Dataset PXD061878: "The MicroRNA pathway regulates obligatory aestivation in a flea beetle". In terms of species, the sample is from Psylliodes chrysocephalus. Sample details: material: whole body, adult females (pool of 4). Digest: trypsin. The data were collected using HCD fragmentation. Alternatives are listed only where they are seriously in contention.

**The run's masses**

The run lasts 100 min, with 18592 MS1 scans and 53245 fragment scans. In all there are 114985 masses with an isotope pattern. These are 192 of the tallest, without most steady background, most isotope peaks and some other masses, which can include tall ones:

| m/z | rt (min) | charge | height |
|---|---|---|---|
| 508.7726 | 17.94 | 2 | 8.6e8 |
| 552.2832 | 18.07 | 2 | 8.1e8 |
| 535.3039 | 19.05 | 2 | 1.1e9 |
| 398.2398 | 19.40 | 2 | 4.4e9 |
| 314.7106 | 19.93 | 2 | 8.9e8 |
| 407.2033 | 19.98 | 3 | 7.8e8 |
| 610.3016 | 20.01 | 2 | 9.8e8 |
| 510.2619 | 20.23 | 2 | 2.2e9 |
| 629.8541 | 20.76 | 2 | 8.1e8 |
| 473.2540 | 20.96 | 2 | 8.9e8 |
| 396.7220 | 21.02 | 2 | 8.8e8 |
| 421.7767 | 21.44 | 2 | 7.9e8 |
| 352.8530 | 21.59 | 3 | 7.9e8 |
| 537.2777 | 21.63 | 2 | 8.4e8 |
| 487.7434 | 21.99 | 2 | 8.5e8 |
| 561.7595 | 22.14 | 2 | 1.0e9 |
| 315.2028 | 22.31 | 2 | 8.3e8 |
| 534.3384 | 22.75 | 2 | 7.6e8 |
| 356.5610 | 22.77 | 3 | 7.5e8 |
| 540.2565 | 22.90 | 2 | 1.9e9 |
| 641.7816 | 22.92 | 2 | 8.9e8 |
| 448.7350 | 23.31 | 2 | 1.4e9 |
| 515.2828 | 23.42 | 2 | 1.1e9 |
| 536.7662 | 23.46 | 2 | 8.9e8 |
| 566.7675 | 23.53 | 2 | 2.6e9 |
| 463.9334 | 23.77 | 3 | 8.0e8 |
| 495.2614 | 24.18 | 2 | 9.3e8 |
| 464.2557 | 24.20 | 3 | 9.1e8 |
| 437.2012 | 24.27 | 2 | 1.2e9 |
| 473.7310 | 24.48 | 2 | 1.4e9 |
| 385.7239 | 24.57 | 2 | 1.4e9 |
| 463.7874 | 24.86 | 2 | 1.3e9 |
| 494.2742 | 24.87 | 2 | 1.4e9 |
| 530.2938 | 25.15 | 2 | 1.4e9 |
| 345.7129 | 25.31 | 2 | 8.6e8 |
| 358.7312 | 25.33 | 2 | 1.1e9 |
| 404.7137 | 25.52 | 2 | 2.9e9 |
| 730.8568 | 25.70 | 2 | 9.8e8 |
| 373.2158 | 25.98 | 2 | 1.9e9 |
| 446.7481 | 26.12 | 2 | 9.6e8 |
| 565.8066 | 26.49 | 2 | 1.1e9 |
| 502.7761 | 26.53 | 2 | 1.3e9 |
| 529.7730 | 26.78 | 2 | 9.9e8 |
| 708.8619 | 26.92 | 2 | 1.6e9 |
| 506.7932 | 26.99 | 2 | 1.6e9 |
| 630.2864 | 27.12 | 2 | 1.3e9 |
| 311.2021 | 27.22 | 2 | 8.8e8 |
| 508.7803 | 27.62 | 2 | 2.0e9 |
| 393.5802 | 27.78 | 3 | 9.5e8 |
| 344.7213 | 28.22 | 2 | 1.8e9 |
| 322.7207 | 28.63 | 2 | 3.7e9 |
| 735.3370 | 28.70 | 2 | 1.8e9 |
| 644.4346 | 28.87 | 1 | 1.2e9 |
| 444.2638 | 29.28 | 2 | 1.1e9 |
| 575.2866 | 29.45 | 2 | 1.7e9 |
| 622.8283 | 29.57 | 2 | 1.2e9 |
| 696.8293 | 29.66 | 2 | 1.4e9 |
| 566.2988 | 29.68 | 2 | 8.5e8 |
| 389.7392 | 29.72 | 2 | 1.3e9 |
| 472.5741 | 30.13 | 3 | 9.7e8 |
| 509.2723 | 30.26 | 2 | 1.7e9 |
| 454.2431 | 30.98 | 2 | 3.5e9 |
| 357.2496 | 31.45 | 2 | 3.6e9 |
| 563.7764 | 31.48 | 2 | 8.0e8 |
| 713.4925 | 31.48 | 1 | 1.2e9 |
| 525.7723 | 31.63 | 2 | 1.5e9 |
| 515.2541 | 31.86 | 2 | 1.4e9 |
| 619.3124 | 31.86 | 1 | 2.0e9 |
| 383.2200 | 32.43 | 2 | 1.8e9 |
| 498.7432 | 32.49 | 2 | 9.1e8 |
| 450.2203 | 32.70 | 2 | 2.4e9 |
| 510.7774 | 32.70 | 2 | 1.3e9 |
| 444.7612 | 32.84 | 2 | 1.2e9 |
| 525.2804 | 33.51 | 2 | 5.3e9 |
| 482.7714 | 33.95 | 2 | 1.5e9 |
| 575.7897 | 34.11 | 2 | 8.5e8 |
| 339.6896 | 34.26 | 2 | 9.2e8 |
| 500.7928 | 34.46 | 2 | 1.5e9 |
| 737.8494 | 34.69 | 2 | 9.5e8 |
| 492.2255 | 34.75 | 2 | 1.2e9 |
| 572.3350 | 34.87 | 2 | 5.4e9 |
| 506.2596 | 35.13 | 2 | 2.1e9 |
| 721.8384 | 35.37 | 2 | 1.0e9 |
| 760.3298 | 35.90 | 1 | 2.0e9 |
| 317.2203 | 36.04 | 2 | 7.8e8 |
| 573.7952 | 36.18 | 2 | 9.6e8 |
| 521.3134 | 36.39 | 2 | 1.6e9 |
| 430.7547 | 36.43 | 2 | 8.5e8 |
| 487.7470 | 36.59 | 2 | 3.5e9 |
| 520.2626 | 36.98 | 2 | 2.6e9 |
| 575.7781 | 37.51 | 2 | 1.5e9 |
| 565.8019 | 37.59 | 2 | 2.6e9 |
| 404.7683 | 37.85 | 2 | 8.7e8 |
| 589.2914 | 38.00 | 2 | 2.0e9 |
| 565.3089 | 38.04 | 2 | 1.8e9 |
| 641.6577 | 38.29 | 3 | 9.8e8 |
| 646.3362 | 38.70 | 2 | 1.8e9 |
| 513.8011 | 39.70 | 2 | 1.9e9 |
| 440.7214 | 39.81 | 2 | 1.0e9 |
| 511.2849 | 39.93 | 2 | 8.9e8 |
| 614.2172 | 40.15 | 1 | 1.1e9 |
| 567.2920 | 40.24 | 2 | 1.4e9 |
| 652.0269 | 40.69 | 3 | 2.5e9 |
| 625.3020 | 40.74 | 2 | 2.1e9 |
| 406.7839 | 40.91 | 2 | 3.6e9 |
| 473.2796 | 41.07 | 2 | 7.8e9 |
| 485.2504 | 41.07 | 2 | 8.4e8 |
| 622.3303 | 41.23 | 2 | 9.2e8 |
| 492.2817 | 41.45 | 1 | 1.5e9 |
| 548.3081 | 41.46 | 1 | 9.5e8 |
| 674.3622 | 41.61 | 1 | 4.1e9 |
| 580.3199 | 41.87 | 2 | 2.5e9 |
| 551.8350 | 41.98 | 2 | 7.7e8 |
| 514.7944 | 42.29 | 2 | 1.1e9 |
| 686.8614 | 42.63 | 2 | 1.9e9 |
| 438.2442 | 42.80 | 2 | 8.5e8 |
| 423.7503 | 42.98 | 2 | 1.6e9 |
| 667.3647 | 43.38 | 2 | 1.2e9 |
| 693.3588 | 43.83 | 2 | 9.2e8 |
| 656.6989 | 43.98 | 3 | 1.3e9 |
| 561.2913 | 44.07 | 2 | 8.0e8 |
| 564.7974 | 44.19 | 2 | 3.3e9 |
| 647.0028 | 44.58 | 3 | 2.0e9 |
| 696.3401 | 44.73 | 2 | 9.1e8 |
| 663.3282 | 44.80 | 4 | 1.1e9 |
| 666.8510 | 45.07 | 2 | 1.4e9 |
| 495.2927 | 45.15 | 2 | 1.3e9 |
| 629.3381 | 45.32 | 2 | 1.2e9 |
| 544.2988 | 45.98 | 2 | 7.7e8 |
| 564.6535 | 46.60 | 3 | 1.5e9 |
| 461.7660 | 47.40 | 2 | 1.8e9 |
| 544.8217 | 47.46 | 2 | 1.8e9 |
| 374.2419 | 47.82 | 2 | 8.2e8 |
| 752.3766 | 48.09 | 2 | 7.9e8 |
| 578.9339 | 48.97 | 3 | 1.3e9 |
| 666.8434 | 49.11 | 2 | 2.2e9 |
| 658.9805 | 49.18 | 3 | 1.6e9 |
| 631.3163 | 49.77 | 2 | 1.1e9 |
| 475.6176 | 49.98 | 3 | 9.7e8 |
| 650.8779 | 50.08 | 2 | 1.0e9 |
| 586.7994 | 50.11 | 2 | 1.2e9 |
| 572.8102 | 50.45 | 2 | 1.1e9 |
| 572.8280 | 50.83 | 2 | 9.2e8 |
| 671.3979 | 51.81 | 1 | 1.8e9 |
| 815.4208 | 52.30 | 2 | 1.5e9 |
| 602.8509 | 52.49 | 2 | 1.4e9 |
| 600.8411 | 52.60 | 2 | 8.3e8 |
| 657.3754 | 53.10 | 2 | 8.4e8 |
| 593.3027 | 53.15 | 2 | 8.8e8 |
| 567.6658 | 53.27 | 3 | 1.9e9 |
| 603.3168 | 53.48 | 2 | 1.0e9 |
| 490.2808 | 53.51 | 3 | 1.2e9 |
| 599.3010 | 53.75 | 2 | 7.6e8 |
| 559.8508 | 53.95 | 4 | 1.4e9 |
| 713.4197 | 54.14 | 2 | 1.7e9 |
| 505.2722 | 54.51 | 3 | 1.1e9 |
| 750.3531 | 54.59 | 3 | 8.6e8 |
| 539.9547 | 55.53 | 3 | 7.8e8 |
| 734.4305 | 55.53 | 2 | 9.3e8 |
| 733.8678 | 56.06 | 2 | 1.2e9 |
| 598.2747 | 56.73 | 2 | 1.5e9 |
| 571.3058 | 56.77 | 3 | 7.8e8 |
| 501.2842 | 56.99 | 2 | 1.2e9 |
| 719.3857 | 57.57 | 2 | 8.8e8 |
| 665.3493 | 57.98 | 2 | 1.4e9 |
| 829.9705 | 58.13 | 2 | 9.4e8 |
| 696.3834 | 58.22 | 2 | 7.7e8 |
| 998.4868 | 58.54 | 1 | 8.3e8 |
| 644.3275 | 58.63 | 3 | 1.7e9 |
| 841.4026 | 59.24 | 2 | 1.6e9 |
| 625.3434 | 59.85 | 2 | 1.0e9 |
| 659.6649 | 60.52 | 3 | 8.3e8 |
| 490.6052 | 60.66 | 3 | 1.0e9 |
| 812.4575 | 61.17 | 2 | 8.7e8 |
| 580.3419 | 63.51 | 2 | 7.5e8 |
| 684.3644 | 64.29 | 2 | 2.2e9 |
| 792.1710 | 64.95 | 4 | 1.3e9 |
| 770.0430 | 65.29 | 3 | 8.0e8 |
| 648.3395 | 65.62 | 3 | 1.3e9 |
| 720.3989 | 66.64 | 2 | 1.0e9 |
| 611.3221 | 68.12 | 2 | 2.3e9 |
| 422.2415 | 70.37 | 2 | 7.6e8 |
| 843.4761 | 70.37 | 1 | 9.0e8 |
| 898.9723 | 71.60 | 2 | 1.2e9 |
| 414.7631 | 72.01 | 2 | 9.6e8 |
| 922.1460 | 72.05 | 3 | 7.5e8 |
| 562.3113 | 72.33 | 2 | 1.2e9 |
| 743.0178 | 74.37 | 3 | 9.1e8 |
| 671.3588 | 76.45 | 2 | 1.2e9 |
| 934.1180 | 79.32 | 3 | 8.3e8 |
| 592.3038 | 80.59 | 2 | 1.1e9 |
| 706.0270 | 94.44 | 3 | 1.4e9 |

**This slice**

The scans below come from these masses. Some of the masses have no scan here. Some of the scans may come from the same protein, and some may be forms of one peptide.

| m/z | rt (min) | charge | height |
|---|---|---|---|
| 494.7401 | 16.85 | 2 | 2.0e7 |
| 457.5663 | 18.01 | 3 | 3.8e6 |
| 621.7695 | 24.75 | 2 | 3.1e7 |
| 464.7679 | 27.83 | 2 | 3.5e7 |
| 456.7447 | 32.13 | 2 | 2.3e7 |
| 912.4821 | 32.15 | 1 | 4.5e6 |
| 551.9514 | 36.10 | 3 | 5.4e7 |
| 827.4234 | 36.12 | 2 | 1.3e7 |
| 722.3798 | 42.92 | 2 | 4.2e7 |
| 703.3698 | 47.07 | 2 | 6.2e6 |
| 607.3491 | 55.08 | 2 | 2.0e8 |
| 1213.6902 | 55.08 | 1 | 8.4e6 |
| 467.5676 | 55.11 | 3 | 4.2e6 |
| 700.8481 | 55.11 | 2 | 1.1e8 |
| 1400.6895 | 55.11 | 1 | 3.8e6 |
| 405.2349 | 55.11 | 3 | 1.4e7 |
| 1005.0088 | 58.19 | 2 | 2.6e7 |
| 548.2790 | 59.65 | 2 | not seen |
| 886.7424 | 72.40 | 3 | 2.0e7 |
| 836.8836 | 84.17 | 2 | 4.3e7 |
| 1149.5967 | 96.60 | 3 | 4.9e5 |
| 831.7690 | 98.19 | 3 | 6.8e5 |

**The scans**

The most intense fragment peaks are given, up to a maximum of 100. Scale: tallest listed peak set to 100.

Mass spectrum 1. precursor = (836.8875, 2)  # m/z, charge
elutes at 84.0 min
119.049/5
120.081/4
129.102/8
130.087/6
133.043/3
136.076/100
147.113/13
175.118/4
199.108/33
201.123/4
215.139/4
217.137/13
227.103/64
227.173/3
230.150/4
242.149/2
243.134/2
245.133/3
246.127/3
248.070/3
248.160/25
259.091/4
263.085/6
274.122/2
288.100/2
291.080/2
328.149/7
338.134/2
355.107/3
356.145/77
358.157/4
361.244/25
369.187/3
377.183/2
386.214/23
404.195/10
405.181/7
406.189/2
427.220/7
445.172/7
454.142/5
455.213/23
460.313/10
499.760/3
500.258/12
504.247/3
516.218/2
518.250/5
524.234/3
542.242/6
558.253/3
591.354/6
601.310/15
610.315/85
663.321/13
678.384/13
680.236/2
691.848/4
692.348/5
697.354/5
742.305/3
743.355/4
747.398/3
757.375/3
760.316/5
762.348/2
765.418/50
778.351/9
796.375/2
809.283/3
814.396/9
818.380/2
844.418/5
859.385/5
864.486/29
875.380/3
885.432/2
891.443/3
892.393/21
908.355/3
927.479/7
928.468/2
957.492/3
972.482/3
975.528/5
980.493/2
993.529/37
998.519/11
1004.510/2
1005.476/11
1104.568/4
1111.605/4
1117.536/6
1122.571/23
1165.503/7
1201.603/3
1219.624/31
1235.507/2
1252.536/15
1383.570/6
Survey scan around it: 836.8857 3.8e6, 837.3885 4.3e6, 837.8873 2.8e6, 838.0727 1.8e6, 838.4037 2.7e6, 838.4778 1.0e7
Sequence: C(+39.99)FYPEEVSSMVLTK (0.75)
From: Heat shock 70 kDa protein cognate 4 (PSYICH_LOCUS11085, A0A9P0D3D0), if the peptide is right
Assigned peaks: 120.081 (imm. F) | 129.102 (y1-H2O) | 130.087 (y1-NH3) | 136.076 (imm. Y) | 147.113 (y1) | 199.108 (int PE-CO) | 215.139 (int LT) | 227.103 (int PE) | 230.150 (y2-H2O) | 248.160 (y2) | 259.091 (int EE) | 263.085 (a2) | 291.080 (b2) | 338.134 (int PEE-H2O) | 356.145 (int PEE) | 361.244 (y3) | 405.181 (int VSSM) | 454.142 (b3) | 455.213 (int PEEV) | 460.313 (y4) | 542.242 (int PEEVS) | 591.354 (y5) | 601.310 (y11-H2O^2) | 610.315 (y11^2) | 678.384 (y6) | 680.236 (b5) | 691.848 (y12^2) | 692.348 (y12^2 iso1) | 765.418 (y7) | 809.283 (b6) | 864.486 (y8) | 908.355 (b7) | 993.529 (y9) | 1104.568 (y10-H2O) | 1122.571 (y10) | 1201.603 (y11-H2O) | 1219.624 (y11)

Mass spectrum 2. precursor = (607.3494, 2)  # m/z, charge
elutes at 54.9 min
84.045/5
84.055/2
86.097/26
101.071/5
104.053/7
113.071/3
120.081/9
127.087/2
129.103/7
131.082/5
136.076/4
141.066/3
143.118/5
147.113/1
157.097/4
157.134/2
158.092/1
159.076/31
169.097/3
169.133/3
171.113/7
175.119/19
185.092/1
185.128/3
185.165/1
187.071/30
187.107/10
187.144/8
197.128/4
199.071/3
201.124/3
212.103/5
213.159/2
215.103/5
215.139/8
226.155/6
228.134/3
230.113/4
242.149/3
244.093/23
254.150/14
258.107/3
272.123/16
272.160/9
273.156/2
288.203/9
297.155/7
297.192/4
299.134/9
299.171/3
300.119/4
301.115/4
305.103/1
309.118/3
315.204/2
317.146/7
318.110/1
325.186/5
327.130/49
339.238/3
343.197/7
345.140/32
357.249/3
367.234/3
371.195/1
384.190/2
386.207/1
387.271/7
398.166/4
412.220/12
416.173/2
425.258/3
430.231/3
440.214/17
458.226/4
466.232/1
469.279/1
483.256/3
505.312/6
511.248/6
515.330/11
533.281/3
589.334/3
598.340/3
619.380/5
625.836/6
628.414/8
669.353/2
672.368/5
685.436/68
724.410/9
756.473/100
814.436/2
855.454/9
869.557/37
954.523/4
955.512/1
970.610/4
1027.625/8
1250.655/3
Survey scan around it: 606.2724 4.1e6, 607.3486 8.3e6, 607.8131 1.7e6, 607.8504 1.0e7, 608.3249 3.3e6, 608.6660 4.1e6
Sequence: DAGTIAGLQVLR (0.99)
From: Heat shock 70 kDa protein cognate 4 (PSYICH_LOCUS11085, A0A9P0D3D0)
Assigned peaks: 84.045 (imm. Q-NH3) | 86.097 (imm. L/I) | 101.071 (imm. Q) | 143.118 (int GL-CO) | 157.134 (int IA-CO) | 158.092 (y1-NH3) | 159.076 (a2) | 171.113 (int GL) | 175.119 (y1) | 185.128 (int IA) | 185.165 (int VL-CO) | 187.071 (b2) | 187.144 (int TI-CO) | 197.128 (int TI-H2O) | 212.103 (int AGT-H2O) | 213.159 (int VL) | 215.139 (int TI) | 228.134 (int QV) | 230.113 (int AGT) | 242.149 (int LQ) | 244.093 (b3) | 254.150 (int GTI-H2O) | 272.160 (int GTI) | 288.203 (y2) | 299.171 (int GLQ) | 317.146 (a4) | 327.130 (b4-H2O) | 343.197 (int AGTI) | 345.140 (b4) | 387.271 (y3) | 430.231 (a5) | 440.214 (b5-H2O) | 458.226 (b5) | 505.312 (y10-H2O^2) | 511.248 (b6-H2O) | 515.330 (y4) | 598.340 (p-H2O^2) | 628.414 (y5) | 685.436 (y6) | 756.473 (y7) | 869.557 (y8) | 970.610 (y9) | 1027.625 (y10)

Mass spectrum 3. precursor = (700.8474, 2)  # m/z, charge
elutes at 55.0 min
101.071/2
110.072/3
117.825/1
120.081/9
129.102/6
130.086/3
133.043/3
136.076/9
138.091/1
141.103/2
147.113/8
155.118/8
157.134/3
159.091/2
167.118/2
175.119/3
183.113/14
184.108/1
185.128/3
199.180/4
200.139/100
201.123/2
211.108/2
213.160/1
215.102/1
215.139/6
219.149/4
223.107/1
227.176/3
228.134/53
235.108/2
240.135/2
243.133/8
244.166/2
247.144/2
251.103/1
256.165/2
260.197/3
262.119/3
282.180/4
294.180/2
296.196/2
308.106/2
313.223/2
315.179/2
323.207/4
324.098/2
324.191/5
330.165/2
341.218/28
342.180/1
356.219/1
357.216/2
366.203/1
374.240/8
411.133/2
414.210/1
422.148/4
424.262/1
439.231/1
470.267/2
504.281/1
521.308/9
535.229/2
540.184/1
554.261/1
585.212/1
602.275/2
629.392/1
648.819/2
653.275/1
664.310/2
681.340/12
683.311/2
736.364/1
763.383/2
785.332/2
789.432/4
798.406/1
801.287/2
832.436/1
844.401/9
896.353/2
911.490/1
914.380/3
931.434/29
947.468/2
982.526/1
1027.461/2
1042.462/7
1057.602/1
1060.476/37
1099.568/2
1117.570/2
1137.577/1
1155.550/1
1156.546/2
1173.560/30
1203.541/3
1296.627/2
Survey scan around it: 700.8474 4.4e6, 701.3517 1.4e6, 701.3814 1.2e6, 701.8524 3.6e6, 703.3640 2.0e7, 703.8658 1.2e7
Sequence: NLLESYC(+57.02)FNIK (0.99)
From: Heat shock 70 kDa protein cognate 4 (PSYICH_LOCUS11085, A0A9P0D3D0)
Assigned peaks: 120.081 (imm. F) | 129.102 (y1-H2O) | 130.086 (y1-NH3) | 133.043 (imm. C(cam)) | 136.076 (imm. Y) | 147.113 (y1) | 199.180 (int LL-CO) | 200.139 (a2) | 211.108 (b2-NH3) | 215.139 (int LE-CO) | 223.107 (int SY-CO) | 227.176 (int LL) | 228.134 (b2) | 243.133 (int LE) | 251.103 (int SY) | 260.197 (y2) | 262.119 (int FN) | 308.106 (int C(+57.02)F) | 313.223 (a3) | 323.207 (b3-H2O) | 324.191 (b3-NH3) | 330.165 (int LES) | 341.218 (b3) | 356.219 (int LLE) | 357.216 (y3-NH3) | 374.240 (y3) | 411.133 (int SYC(+57.02)) | 422.148 (int C(+57.02)FN) | 504.281 (y4-NH3) | 521.308 (y4) | 585.212 (int YC(+57.02)FN) | 664.310 (y5-NH3) | 681.340 (y5) | 844.401 (y6) | 931.434 (y7) | 1027.461 (b8) | 1042.462 (y8-H2O) | 1060.476 (y8) | 1155.550 (y9-H2O) | 1156.546 (y9-H2O iso1) | 1173.560 (y9)

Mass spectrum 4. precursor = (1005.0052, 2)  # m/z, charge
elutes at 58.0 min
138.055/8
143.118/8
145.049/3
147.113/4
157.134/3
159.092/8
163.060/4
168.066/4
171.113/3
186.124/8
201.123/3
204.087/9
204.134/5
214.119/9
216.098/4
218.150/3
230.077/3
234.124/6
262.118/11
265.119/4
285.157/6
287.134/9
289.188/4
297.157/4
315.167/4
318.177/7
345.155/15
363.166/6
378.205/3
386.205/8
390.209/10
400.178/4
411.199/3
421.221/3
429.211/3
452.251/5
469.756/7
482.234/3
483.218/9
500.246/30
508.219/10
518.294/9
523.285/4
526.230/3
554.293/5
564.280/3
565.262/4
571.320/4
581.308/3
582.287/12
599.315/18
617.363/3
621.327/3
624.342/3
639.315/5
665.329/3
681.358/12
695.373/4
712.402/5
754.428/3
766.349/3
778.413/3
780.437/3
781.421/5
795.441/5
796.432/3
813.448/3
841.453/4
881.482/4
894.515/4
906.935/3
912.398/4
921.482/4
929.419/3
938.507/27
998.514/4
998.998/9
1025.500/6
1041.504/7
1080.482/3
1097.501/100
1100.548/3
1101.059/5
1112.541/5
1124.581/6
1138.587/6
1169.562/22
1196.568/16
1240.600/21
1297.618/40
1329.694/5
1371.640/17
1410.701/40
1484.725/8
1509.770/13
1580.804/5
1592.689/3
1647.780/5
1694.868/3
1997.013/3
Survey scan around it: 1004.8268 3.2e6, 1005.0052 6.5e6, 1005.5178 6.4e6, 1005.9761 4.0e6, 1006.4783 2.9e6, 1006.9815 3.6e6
Sequence: NVTNAVITVPAYFNDSQR (0.99)
From: Heat shock 70 kDa protein cognate 4 (PSYICH_LOCUS11085, A0A9P0D3D0)
Assigned peaks: 143.118 (int AV-CO) | 171.113 (int AV) | 186.124 (a2) | 201.123 (int VT) | 214.119 (b2) | 216.098 (int TN) | 230.077 (int ND) | 285.157 (int NAV) | 287.134 (int TNA) | 297.157 (b3-H2O) | 315.167 (b3) | 386.205 (int VTNA) | 390.209 (y3) | 411.199 (b4-H2O) | 429.211 (b4) | 482.234 (b5-H2O) | 483.218 (b5-NH3) | 500.246 (b5) | 571.320 (a6) | 581.308 (b6-H2O) | 582.287 (b6-NH3) | 599.315 (b6) | 695.373 (b7-NH3) | 712.402 (b7) | 766.349 (y6) | 795.441 (b8-H2O) | 813.448 (b8) | 929.419 (y7) | 1080.482 (y9-NH3) | 1097.501 (y9) | 1196.568 (y10) | 1297.618 (y11) | 1410.701 (y12) | 1509.770 (y13) | 1580.804 (y14)
Probable co-eluting peptide: NFTYLMAGAC(+57.02)TVGTAYAAK [z=2] - 147.113 (y1) | 218.150 (y2) | 262.118 (b2) | 289.188 (y3) | 363.166 (b3) | 452.251 (y4) | 523.285 (y5) | 526.230 (b4) | 639.315 (b5) | 681.358 (y7) | 1041.504 (y10) | 1112.541 (y11) | 1169.562 (y12) | 1240.600 (y13) | 1371.640 (y14) | 1484.725 (y15) | 1647.780 (y16)

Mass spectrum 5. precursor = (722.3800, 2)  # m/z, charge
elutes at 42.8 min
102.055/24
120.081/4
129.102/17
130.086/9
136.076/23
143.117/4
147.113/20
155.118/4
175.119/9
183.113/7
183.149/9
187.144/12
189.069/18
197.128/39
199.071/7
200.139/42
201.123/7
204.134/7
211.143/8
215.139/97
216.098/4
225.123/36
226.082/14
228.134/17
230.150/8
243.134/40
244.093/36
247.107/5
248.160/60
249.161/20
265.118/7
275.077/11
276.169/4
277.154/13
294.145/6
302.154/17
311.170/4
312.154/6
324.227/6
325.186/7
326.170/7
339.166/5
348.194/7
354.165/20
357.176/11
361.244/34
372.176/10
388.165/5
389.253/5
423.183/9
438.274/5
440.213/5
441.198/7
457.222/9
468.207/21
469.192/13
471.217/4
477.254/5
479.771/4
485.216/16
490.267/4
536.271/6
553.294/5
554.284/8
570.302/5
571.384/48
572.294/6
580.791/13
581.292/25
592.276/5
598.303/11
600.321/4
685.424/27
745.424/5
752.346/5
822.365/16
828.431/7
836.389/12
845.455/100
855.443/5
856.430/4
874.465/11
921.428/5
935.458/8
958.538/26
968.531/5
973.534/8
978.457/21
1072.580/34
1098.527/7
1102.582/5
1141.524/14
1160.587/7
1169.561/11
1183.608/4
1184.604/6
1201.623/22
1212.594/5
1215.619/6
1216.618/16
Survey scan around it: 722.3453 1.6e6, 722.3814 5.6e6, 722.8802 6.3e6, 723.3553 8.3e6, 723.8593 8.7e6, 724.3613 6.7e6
Sequence: ELENIC(+57.02)NPIITK (0.99)
From: Heat shock 70 kDa protein cognate 4 (PSYICH_LOCUS11085, A0A9P0D3D0)
Assigned peaks: 102.055 (a1) | 129.102 (y1-H2O) | 130.086 (y1-NH3) | 147.113 (y1) | 183.149 (int PI-CO) | 200.139 (int NI-CO) | 211.143 (int PI) | 215.139 (a2) | 216.098 (int EN-CO) | 225.123 (b2-H2O) | 226.082 (int EN-H2O) | 228.134 (int NI) | 230.150 (y2-H2O) | 243.134 (b2) | 244.093 (int EN) | 248.160 (y2) | 324.227 (int PII) | 325.186 (int NPI) | 339.166 (int LEN-H2O) | 354.165 (b3-H2O) | 357.176 (int LEN) | 361.244 (y3) | 372.176 (b3) | 388.165 (int NIC(+57.02)) | 438.274 (int NPII) | 468.207 (b4-H2O) | 469.192 (b4-NH3) | 479.771 (y8^2) | 485.216 (int IC(+57.02)NP) | 571.384 (y5) | 581.292 (b5-H2O) | 685.424 (y6) | 828.431 (y7-NH3) | 845.455 (y7) | 958.538 (y8) | 1072.580 (y9) | 1183.608 (y10-H2O) | 1184.604 (y10-NH3) | 1201.623 (y10)
Probable co-eluting peptide: YLAYVFQEQER [z=2] - 175.119 (y1) | 277.154 (b2) | 348.194 (b3) | 836.389 (y6) | 935.458 (y7) | 1098.527 (y8) | 1169.561 (y9)

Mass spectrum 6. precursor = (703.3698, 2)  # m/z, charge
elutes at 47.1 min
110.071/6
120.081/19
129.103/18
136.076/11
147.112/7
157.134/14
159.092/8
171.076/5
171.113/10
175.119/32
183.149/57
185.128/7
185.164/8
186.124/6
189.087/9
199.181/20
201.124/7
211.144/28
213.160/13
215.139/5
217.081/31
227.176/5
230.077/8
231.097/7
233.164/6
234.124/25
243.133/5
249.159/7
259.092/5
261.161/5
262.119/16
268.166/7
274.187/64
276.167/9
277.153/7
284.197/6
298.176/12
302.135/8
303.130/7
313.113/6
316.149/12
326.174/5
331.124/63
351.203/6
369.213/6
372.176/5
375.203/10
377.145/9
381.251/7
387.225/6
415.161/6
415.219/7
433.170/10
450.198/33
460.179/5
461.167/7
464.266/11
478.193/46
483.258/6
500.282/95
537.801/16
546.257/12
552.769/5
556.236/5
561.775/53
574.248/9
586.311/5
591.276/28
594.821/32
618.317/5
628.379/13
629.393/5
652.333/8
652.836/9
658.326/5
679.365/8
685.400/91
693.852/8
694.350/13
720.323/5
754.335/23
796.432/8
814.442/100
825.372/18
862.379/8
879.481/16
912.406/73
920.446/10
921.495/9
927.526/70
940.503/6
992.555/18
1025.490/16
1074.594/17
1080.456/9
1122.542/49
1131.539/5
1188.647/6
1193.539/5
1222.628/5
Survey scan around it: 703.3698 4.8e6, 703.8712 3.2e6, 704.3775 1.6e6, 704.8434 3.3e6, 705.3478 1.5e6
Sequence: LGLPISAYGEETR (0.99)
From: Mitochondrial import inner membrane translocase subunit Tim21 (PSYICH_LOCUS9565, A0A9P0D2B7)
Assigned peaks: 136.076 (imm. Y) | 171.113 (b2) | 175.119 (y1) | 268.166 (int GLP) | 276.167 (y2) | 284.197 (b3) | 298.176 (int PIS) | 369.213 (int PISA) | 381.251 (b4) | 552.769 (y10-H2O^2) | 561.775 (y10^2) | 574.248 (y5-NH3) | 591.276 (y5) | 618.317 (y11^2) | 754.335 (y6) | 825.372 (y7) | 912.406 (y8) | 1025.490 (y9) | 1122.542 (y10)

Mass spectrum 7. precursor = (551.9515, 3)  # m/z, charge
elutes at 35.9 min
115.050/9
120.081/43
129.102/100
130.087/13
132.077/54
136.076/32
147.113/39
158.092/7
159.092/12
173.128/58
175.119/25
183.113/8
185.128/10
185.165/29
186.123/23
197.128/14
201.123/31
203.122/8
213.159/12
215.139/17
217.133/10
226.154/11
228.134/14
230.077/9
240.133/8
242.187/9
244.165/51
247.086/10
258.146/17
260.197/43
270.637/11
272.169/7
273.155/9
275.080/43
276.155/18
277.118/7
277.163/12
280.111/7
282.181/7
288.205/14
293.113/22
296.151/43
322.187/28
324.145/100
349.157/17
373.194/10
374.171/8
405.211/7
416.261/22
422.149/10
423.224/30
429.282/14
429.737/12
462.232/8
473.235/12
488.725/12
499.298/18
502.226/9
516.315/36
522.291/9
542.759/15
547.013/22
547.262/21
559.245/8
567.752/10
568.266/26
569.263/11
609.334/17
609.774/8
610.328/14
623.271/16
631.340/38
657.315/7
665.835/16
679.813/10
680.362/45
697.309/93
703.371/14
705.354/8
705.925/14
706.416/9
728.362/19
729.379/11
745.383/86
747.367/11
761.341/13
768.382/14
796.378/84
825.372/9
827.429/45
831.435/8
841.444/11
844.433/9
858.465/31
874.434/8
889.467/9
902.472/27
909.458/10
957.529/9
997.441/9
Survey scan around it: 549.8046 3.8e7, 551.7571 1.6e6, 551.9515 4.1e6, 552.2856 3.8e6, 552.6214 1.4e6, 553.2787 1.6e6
Sequence: HWPFEVLNDSGKPK (0.99)
From: Heat shock 70 kDa protein cognate 4 (PSYICH_LOCUS11085, A0A9P0D3D0)
Assigned peaks: 120.081 (imm. F) | 129.102 (y1-H2O) | 130.087 (y1-NH3) | 147.113 (y1) | 159.092 (imm. W) | 226.154 (y2-H2O) | 244.165 (y2) | 273.155 (int SGK) | 296.151 (a2) | 324.145 (b2) | 349.157 (b5^2) | 373.194 (y7^2) | 374.171 (int PFE) | 429.282 (y4) | 429.737 (y8^2) | 516.315 (y5) | 568.266 (b4) | 631.340 (y6) | 697.309 (b5) | 728.362 (y7-NH3) | 745.383 (y7) | 768.382 (a6) | 796.378 (b6) | 841.444 (y8-NH3) | 858.465 (y8) | 909.458 (b7) | 957.529 (y9)

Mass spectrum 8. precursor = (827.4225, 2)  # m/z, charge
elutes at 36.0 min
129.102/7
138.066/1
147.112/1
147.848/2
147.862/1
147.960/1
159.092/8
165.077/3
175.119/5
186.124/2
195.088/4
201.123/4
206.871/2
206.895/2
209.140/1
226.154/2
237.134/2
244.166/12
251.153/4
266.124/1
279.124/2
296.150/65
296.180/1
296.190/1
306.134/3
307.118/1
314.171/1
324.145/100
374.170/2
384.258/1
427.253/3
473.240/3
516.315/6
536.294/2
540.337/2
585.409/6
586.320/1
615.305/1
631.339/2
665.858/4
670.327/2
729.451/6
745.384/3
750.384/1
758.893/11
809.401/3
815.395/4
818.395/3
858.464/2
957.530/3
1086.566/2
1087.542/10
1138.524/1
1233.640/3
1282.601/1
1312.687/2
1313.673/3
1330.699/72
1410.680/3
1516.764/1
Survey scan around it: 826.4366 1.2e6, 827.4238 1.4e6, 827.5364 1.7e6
Same neutral mass as scan 7, at another charge and at about the same time. The peaks in common include scan 7's b2, y1, y2, y5, y6, y7, y8 and y9.
Sequence: HWPFEVLNDSGKPK (0.99)
From: Heat shock 70 kDa protein cognate 4 (PSYICH_LOCUS11085, A0A9P0D3D0)
Assigned peaks: 129.102 (y1-H2O) | 147.112 (y1) | 159.092 (imm. W) | 186.124 (int GK) | 226.154 (y2-H2O) | 244.166 (y2) | 296.150 (a2) | 306.134 (b2-H2O) | 324.145 (b2) | 374.170 (int PFE) | 473.240 (int PFEV) | 516.315 (y5) | 586.320 (int PFEVL) | 631.339 (y6) | 665.858 (y12^2) | 745.384 (y7) | 750.384 (y13-NH3^2) | 758.893 (y13^2) | 858.464 (y8) | 957.530 (y9) | 1086.566 (y10) | 1138.524 (b9) | 1233.640 (y11) | 1282.601 (b11) | 1312.687 (y12-H2O) | 1313.673 (y12-NH3) | 1330.699 (y12) | 1410.680 (b12) | 1516.764 (y13)

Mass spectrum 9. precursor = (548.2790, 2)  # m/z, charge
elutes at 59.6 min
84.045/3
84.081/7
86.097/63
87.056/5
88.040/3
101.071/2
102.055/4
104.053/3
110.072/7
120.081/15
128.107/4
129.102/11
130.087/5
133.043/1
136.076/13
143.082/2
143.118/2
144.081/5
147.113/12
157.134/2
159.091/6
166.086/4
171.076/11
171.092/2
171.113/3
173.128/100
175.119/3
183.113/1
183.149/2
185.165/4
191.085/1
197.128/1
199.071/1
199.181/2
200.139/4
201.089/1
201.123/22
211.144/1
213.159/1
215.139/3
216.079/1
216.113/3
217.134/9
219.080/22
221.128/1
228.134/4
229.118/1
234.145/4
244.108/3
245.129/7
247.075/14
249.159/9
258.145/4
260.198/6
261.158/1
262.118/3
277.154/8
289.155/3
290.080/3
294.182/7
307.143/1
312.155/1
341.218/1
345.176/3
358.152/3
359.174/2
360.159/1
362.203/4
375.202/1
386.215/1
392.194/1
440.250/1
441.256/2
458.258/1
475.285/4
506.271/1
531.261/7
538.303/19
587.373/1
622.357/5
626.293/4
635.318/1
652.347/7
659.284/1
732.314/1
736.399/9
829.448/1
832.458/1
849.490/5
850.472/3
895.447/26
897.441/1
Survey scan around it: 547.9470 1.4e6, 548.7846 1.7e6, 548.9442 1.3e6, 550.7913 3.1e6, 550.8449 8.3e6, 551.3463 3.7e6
Sequence: DMINFLQSK (0.99)
From: Multiple inositol polyphosphate phosphatase 1 (PSYICH_LOCUS1830, A0A9P0G874)
Assigned peaks: 84.045 (imm. Q-NH3) | 84.081 (imm. K-NH3) | 86.097 (imm. L/I) | 87.056 (imm. N) | 88.040 (a1) | 101.071 (imm. Q) | 104.053 (imm. M) | 120.081 (imm. F) | 129.102 (y1-H2O) | 130.087 (y1-NH3) | 147.113 (y1) | 219.080 (a2) | 234.145 (y2) | 247.075 (b2) | 345.176 (y3-NH3) | 359.174 (int MIN) | 360.159 (b3) | 362.203 (y3) | 375.202 (int INF) | 458.258 (y4-NH3) | 475.285 (y4) | 622.357 (y5) | 736.399 (y6) | 832.458 (y7-NH3) | 849.490 (y7)

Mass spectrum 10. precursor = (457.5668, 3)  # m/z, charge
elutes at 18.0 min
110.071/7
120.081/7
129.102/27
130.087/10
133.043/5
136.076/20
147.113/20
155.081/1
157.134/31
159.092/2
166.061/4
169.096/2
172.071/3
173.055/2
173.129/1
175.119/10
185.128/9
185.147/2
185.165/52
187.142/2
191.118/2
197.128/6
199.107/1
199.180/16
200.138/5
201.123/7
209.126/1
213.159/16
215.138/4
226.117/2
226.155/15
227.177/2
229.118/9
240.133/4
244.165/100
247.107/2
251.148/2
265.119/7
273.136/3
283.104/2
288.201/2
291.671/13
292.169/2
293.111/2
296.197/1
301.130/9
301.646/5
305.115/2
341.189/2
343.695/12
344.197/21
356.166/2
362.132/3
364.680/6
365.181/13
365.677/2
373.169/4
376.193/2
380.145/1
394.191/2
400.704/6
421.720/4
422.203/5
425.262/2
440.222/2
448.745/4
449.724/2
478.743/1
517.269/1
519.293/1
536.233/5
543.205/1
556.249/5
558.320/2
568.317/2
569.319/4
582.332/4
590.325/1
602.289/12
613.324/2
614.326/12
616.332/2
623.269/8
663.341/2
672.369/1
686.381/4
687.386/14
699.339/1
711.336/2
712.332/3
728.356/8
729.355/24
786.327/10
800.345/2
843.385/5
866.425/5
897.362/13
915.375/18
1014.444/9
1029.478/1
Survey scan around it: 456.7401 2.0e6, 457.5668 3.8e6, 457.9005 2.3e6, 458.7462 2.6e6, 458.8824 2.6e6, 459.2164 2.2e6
Sequence: IVEYSYEKDPK (0.98)
From: glutathione transferase (PSYICH_LOCUS1666, A0A9P0G8A0)
Assigned peaks: 129.102 (y1-H2O) | 130.087 (y1-NH3) | 136.076 (imm. Y) | 147.113 (y1) | 185.165 (a2) | 213.159 (b2) | 226.155 (y2-H2O) | 244.165 (y2) | 362.132 (int EYS-H2O) | 373.169 (int EKD) | 380.145 (int EYS) | 536.233 (int YEKD) | 543.205 (int EYSY) | 616.332 (y5) | 866.425 (y7)

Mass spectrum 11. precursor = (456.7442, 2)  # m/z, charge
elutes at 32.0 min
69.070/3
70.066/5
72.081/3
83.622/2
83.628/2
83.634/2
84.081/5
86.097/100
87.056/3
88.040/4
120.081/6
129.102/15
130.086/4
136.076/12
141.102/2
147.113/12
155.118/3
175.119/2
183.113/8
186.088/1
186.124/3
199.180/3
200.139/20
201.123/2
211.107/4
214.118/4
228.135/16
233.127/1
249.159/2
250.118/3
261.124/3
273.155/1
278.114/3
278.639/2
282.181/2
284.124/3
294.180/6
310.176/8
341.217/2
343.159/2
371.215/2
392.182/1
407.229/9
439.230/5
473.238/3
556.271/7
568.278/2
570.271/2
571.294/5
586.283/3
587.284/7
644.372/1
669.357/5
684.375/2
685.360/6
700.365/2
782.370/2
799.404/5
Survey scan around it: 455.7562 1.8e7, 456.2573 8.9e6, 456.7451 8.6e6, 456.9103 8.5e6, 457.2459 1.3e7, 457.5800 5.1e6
Sequence: INVEYFK (0.90)
From: MARVEL domain-containing protein (PSYICH_LOCUS15511, A0A9P0DAA4)
Assigned peaks: 72.081 (imm. V) | 84.081 (imm. K-NH3) | 86.097 (imm. L/I) | 87.056 (imm. N) | 120.081 (imm. F) | 129.102 (y1-H2O) | 130.086 (y1-NH3) | 136.076 (imm. Y) | 147.113 (y1) | 186.124 (int NV-CO) | 200.139 (a2) | 211.107 (b2-NH3) | 214.118 (int NV) | 228.135 (b2) | 294.180 (y2) | 310.176 (b3-NH3) | 343.159 (int NVE) | 392.182 (int VEY) | 568.278 (y4-H2O) | 586.283 (y4) | 685.360 (y5) | 782.370 (y6-NH3) | 799.404 (y6)
Probable co-eluting peptide: SGKPADLLNYYK [z=3] - 273.155 (b3) | 473.238 (y3) | 556.271 (b6) | 587.284 (y4) | 669.357 (b7) | 700.365 (y5)

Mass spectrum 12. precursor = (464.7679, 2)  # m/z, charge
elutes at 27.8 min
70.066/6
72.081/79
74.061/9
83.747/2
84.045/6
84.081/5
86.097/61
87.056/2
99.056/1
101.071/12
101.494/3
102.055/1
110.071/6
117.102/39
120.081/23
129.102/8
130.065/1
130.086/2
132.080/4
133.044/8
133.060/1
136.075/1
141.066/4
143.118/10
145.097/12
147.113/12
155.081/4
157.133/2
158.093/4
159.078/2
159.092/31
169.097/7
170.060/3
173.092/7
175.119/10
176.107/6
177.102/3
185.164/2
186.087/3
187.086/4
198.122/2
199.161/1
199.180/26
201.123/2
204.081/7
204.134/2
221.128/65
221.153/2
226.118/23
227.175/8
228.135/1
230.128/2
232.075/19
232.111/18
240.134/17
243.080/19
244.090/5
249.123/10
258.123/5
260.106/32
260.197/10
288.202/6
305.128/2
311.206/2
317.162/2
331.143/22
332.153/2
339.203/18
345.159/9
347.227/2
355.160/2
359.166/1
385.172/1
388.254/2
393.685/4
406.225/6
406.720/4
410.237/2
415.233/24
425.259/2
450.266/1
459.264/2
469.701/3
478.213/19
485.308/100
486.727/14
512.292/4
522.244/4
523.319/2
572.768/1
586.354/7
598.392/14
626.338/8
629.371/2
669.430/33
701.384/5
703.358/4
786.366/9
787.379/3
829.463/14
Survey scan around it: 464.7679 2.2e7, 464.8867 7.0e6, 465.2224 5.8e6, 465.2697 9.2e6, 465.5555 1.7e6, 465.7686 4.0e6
Sequence: VC(+57.02)ALPQIK (0.99)
From: a variant or close relative of glutathione transferase (PSYICH_LOCUS1666, A0A9P0G8A0)
Assigned peaks: 70.066 (imm. P) | 72.081 (imm. V) | 84.045 (imm. Q-NH3) | 84.081 (imm. K-NH3) | 86.097 (imm. L/I) | 101.071 (imm. Q) | 129.102 (y1-H2O) | 130.086 (y1-NH3) | 133.044 (imm. C(cam)) | 147.113 (y1) | 198.122 (int PQ-CO) | 204.081 (int C(+57.02)A-CO) | 226.118 (int PQ) | 232.075 (int C(+57.02)A) | 232.111 (a2) | 260.106 (b2) | 260.197 (y2) | 331.143 (b3) | 339.203 (int LPQ) | 345.159 (int C(+57.02)AL) | 388.254 (y3) | 406.720 (y7-NH3^2) | 410.237 (int ALPQ) | 415.233 (y7^2) | 485.308 (y4) | 598.392 (y5) | 669.430 (y6) | 829.463 (y7)
Probable co-eluting peptide: TFTAWC(+57.02)NSHLR [z=3] - 175.119 (y1) | 249.123 (b2) | 288.202 (y2) | 425.259 (y3) | 512.292 (y4) | 626.338 (y5) | 786.366 (y6)

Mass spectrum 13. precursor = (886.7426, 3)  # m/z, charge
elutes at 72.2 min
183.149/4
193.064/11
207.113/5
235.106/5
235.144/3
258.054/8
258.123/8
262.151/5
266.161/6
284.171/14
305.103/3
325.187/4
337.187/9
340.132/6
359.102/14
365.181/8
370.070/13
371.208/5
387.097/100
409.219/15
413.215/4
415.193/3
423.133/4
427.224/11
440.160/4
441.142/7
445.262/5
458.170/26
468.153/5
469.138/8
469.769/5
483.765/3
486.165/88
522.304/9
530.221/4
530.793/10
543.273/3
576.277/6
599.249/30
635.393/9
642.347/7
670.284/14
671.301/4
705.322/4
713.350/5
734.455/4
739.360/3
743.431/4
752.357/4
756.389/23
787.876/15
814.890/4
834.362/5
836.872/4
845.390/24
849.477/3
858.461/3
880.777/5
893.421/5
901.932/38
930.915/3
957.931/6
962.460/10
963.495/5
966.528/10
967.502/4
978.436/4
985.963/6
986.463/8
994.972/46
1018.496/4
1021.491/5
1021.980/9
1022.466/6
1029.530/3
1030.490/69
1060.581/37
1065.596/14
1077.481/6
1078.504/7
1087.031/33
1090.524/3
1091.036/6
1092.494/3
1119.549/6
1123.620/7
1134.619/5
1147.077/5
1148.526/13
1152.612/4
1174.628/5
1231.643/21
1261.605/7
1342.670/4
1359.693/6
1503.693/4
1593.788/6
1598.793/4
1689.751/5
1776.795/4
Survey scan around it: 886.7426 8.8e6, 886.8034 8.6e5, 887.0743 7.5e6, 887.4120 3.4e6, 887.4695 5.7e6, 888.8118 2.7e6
Sequence: C(+57.02)N(-17.03)EVIAWLDANQLADKEEYEHK (0.75)
From: Heat shock 70 kDa protein cognate 4 (PSYICH_LOCUS11085, A0A9P0D3D0), if the peptide is right
Assigned peaks: 207.113 (y3^2) | 258.054 (b2) | 258.123 (int AW) | 266.161 (y2-H2O) | 284.171 (y2) | 359.102 (a3) | 370.070 (b3-NH3) | 371.208 (int IAW) | 387.097 (b3) | 413.215 (y3) | 458.170 (a4) | 468.153 (b4-H2O) | 469.138 (b4-NH3) | 486.165 (b4) | 576.277 (y4) | 599.249 (b5) | 670.284 (b6) | 705.322 (y5) | 752.357 (y12^2) | 787.876 (y13^2) | 834.362 (y6) | 836.872 (y14-NH3^2) | 845.390 (y14^2) | 893.421 (y15-NH3^2) | 901.932 (y15^2) | 962.460 (y7) | 985.963 (y16-H2O^2) | 986.463 (y16-NH3^2) | 994.972 (y16^2) | 1021.491 (y17-H2O^2) | 1021.980 (y17-NH3^2) | 1030.490 (y17^2) | 1077.481 (y8) | 1087.031 (y18^2) | 1148.526 (y9) | 1261.605 (y10)

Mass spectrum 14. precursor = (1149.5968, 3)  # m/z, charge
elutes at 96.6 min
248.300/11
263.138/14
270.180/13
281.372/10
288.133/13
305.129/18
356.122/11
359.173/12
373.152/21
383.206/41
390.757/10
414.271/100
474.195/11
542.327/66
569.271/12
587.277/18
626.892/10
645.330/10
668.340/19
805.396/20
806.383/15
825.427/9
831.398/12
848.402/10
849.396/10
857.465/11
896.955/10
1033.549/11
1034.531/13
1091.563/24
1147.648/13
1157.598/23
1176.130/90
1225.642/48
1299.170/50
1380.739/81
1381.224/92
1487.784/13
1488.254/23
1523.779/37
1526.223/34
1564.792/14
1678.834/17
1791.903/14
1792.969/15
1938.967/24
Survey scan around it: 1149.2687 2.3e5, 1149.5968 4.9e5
Sequence: LTWADVYFVGLLEFLNYMLGKDLSDGAPGLK selected as M+1 (0.99)
From: glutathione transferase (PSYICH_LOCUS1666, A0A9P0G8A0)
Assigned peaks: 263.138 (int VY) | 270.180 (int VGL) | 288.133 (int TW) | 383.206 (b3-H2O) | 414.271 (y4) | 474.195 (int TWAD) | 542.327 (y6) | 569.271 (b5-H2O) | 587.277 (b5) | 668.340 (b6-H2O) | 831.398 (b7-H2O) | 849.396 (b7) | 857.465 (y9) | 1034.531 (y19^2) | 1157.598 (y12) | 1176.130 (y22^2) | 1225.642 (y23^2) | 1299.170 (y24^2) | 1380.739 (y25^2) | 1487.784 (y27^2) | 1564.792 (y15) | 1678.834 (y16) | 1791.903 (y17) | 1938.967 (y18)

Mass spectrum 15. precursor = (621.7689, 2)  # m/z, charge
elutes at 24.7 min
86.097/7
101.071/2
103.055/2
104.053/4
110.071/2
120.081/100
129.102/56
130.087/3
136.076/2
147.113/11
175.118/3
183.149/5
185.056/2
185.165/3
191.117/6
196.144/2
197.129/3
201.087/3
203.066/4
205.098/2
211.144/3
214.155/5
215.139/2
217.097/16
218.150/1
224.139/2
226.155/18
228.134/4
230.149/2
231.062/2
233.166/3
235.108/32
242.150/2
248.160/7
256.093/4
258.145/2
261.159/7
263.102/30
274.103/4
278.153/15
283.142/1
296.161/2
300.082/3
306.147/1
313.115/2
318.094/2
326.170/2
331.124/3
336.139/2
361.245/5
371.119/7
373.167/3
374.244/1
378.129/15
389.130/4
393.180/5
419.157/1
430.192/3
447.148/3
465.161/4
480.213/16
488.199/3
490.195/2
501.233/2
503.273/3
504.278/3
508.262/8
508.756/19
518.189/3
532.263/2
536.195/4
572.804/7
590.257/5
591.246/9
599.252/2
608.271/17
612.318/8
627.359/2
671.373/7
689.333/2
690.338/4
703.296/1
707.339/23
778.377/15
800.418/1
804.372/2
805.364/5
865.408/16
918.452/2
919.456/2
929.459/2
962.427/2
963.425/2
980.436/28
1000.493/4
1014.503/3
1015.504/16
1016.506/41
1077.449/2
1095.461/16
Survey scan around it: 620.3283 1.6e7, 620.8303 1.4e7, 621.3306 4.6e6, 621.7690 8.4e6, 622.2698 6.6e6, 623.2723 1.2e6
Sequence: FDDSAVQSDMK (0.99)
From: Heat shock 70 kDa protein cognate 4 (PSYICH_LOCUS11085, A0A9P0D3D0)
Assigned peaks: 101.071 (imm. Q) | 104.053 (imm. M) | 120.081 (imm. F) | 129.102 (y1-H2O) | 130.087 (y1-NH3) | 147.113 (y1) | 185.056 (int DS-H2O) | 203.066 (int DS) | 228.134 (int VQ) | 231.062 (int DD) | 235.108 (a2) | 256.093 (int DSA-H2O) | 258.145 (int SAV) | 263.102 (b2) | 274.103 (int DSA) | 278.153 (y2) | 300.082 (int DDS-H2O) | 313.115 (int QSD-H2O) | 318.094 (int DDS) | 331.124 (int QSD) | 378.129 (b3) | 389.130 (int DDSA) | 393.180 (y3) | 430.192 (int VQSD) | 447.148 (b4-H2O) | 465.161 (b4) | 480.213 (y4) | 518.189 (b5-H2O) | 536.195 (b5) | 590.257 (y5-H2O) | 591.246 (y5-NH3) | 608.271 (y5) | 689.333 (y6-H2O) | 707.339 (y6) | 778.377 (y7) | 865.408 (y8) | 962.427 (y9-H2O) | 963.425 (y9-H2O iso1) | 980.436 (y9) | 1077.449 (y10-H2O) | 1095.461 (y10)
Probable co-eluting peptide: QLAEEPDQLAK [z=2] - 218.150 (y2) | 242.150 (b2) | 671.373 (y6) | 800.418 (y7) | 929.459 (y8) | 1000.493 (y9)

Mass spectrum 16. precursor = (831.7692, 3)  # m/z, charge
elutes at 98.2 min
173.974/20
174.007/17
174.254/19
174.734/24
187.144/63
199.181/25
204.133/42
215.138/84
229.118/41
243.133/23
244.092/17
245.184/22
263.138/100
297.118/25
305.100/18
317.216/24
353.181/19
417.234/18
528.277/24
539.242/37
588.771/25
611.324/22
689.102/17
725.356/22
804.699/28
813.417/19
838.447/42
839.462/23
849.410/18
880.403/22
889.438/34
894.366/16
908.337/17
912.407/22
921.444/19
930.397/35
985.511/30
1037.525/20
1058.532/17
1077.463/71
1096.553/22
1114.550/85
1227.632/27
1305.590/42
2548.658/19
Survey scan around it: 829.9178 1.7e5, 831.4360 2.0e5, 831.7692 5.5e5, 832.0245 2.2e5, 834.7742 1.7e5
Sequence: LTWADVYFVGLLEFLNYMLGK selected as M+1 (0.99)
From: glutathione transferase (PSYICH_LOCUS1666, A0A9P0G8A0)
Assigned peaks: 187.144 (a2) | 204.133 (y2) | 215.138 (b2) | 317.216 (y3) | 611.324 (y5) | 725.356 (y6) | 838.447 (y7) | 849.410 (b7) | 985.511 (y8) | 1037.525 (y18-H2O^2) | 1096.553 (y9-H2O) | 1114.550 (y9) | 1227.632 (y10)

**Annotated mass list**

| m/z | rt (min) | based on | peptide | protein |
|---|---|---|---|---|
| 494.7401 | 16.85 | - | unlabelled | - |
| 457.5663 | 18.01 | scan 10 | IVEYSYEKDPK | glutathione transferase (A0A9P0G8A0) |
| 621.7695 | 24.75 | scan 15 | FDDSAVQSDMK | Heat shock 70 kDa protein cognate 4 (A0A9P0D3D0) |
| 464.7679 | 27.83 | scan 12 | VC(+57.02)ALPQIK | a variant or close relative of glutathione transferase (A0A9P0G8A0) |
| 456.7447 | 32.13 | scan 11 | INVEYFK | MARVEL domain-containing protein (A0A9P0DAA4) |
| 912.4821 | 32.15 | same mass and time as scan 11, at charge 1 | INVEYFK | MARVEL domain-containing protein (A0A9P0DAA4) |
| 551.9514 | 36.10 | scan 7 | HWPFEVLNDSGKPK | Heat shock 70 kDa protein cognate 4 (A0A9P0D3D0) |
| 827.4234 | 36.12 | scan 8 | HWPFEVLNDSGKPK | Heat shock 70 kDa protein cognate 4 (A0A9P0D3D0) |
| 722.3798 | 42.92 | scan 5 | ELENIC(+57.02)NPIITK | Heat shock 70 kDa protein cognate 4 (A0A9P0D3D0) |
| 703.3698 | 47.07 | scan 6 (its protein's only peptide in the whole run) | LGLPISAYGEETR | Mitochondrial import inner membrane translocase subunit Tim21 (A0A9P0D2B7) (rests on one peptide) |
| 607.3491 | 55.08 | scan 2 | DAGTIAGLQVLR | Heat shock 70 kDa protein cognate 4 (A0A9P0D3D0) |
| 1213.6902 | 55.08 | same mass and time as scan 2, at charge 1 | DAGTIAGLQVLR | Heat shock 70 kDa protein cognate 4 (A0A9P0D3D0) |
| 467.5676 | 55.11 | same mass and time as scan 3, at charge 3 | NLLESYC(+57.02)FNIK | Heat shock 70 kDa protein cognate 4 (A0A9P0D3D0) |
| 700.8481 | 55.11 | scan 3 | NLLESYC(+57.02)FNIK | Heat shock 70 kDa protein cognate 4 (A0A9P0D3D0) |
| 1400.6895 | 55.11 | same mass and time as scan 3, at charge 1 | NLLESYC(+57.02)FNIK | Heat shock 70 kDa protein cognate 4 (A0A9P0D3D0) |
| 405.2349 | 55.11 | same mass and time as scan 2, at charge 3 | DAGTIAGLQVLR | Heat shock 70 kDa protein cognate 4 (A0A9P0D3D0) |
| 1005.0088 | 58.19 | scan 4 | NVTNAVITVPAYFNDSQR | Heat shock 70 kDa protein cognate 4 (A0A9P0D3D0) |
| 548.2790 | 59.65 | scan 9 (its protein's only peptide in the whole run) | DMINFLQSK | Multiple inositol polyphosphate phosphatase 1 (A0A9P0G874) (rests on one peptide) |
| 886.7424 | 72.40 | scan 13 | C(+57.02)N(-17.03)EVIAWLDANQLADKEEYEHK (uncertain) | Heat shock 70 kDa protein cognate 4 (A0A9P0D3D0), if the peptide is right |
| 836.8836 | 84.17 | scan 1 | C(+39.99)FYPEEVSSMVLTK (uncertain) | Heat shock 70 kDa protein cognate 4 (A0A9P0D3D0), if the peptide is right |
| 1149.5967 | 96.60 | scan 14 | LTWADVYFVGLLEFLNYMLGKDLSDGAPGLK selected as M+1 | glutathione transferase (A0A9P0G8A0) |
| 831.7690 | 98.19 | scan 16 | LTWADVYFVGLLEFLNYMLGK selected as M+1 | glutathione transferase (A0A9P0G8A0) |

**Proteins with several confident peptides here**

- Scans 2, 3, 4, 5, 7, 8 and 15: 6 peptides of Heat shock 70 kDa protein cognate 4 (PSYICH_LOCUS11085, A0A9P0D3D0). These scans cover residues 79-103, 139-156, 161-172, 541-551 and 599-610 of its 650 residues. Scans 1 and 13 may belong here too.
- Scans 10, 12, 14 and 16: 4 peptides of glutathione transferase (PSYICH_LOCUS1666, A0A9P0G8A0) or of its close relatives.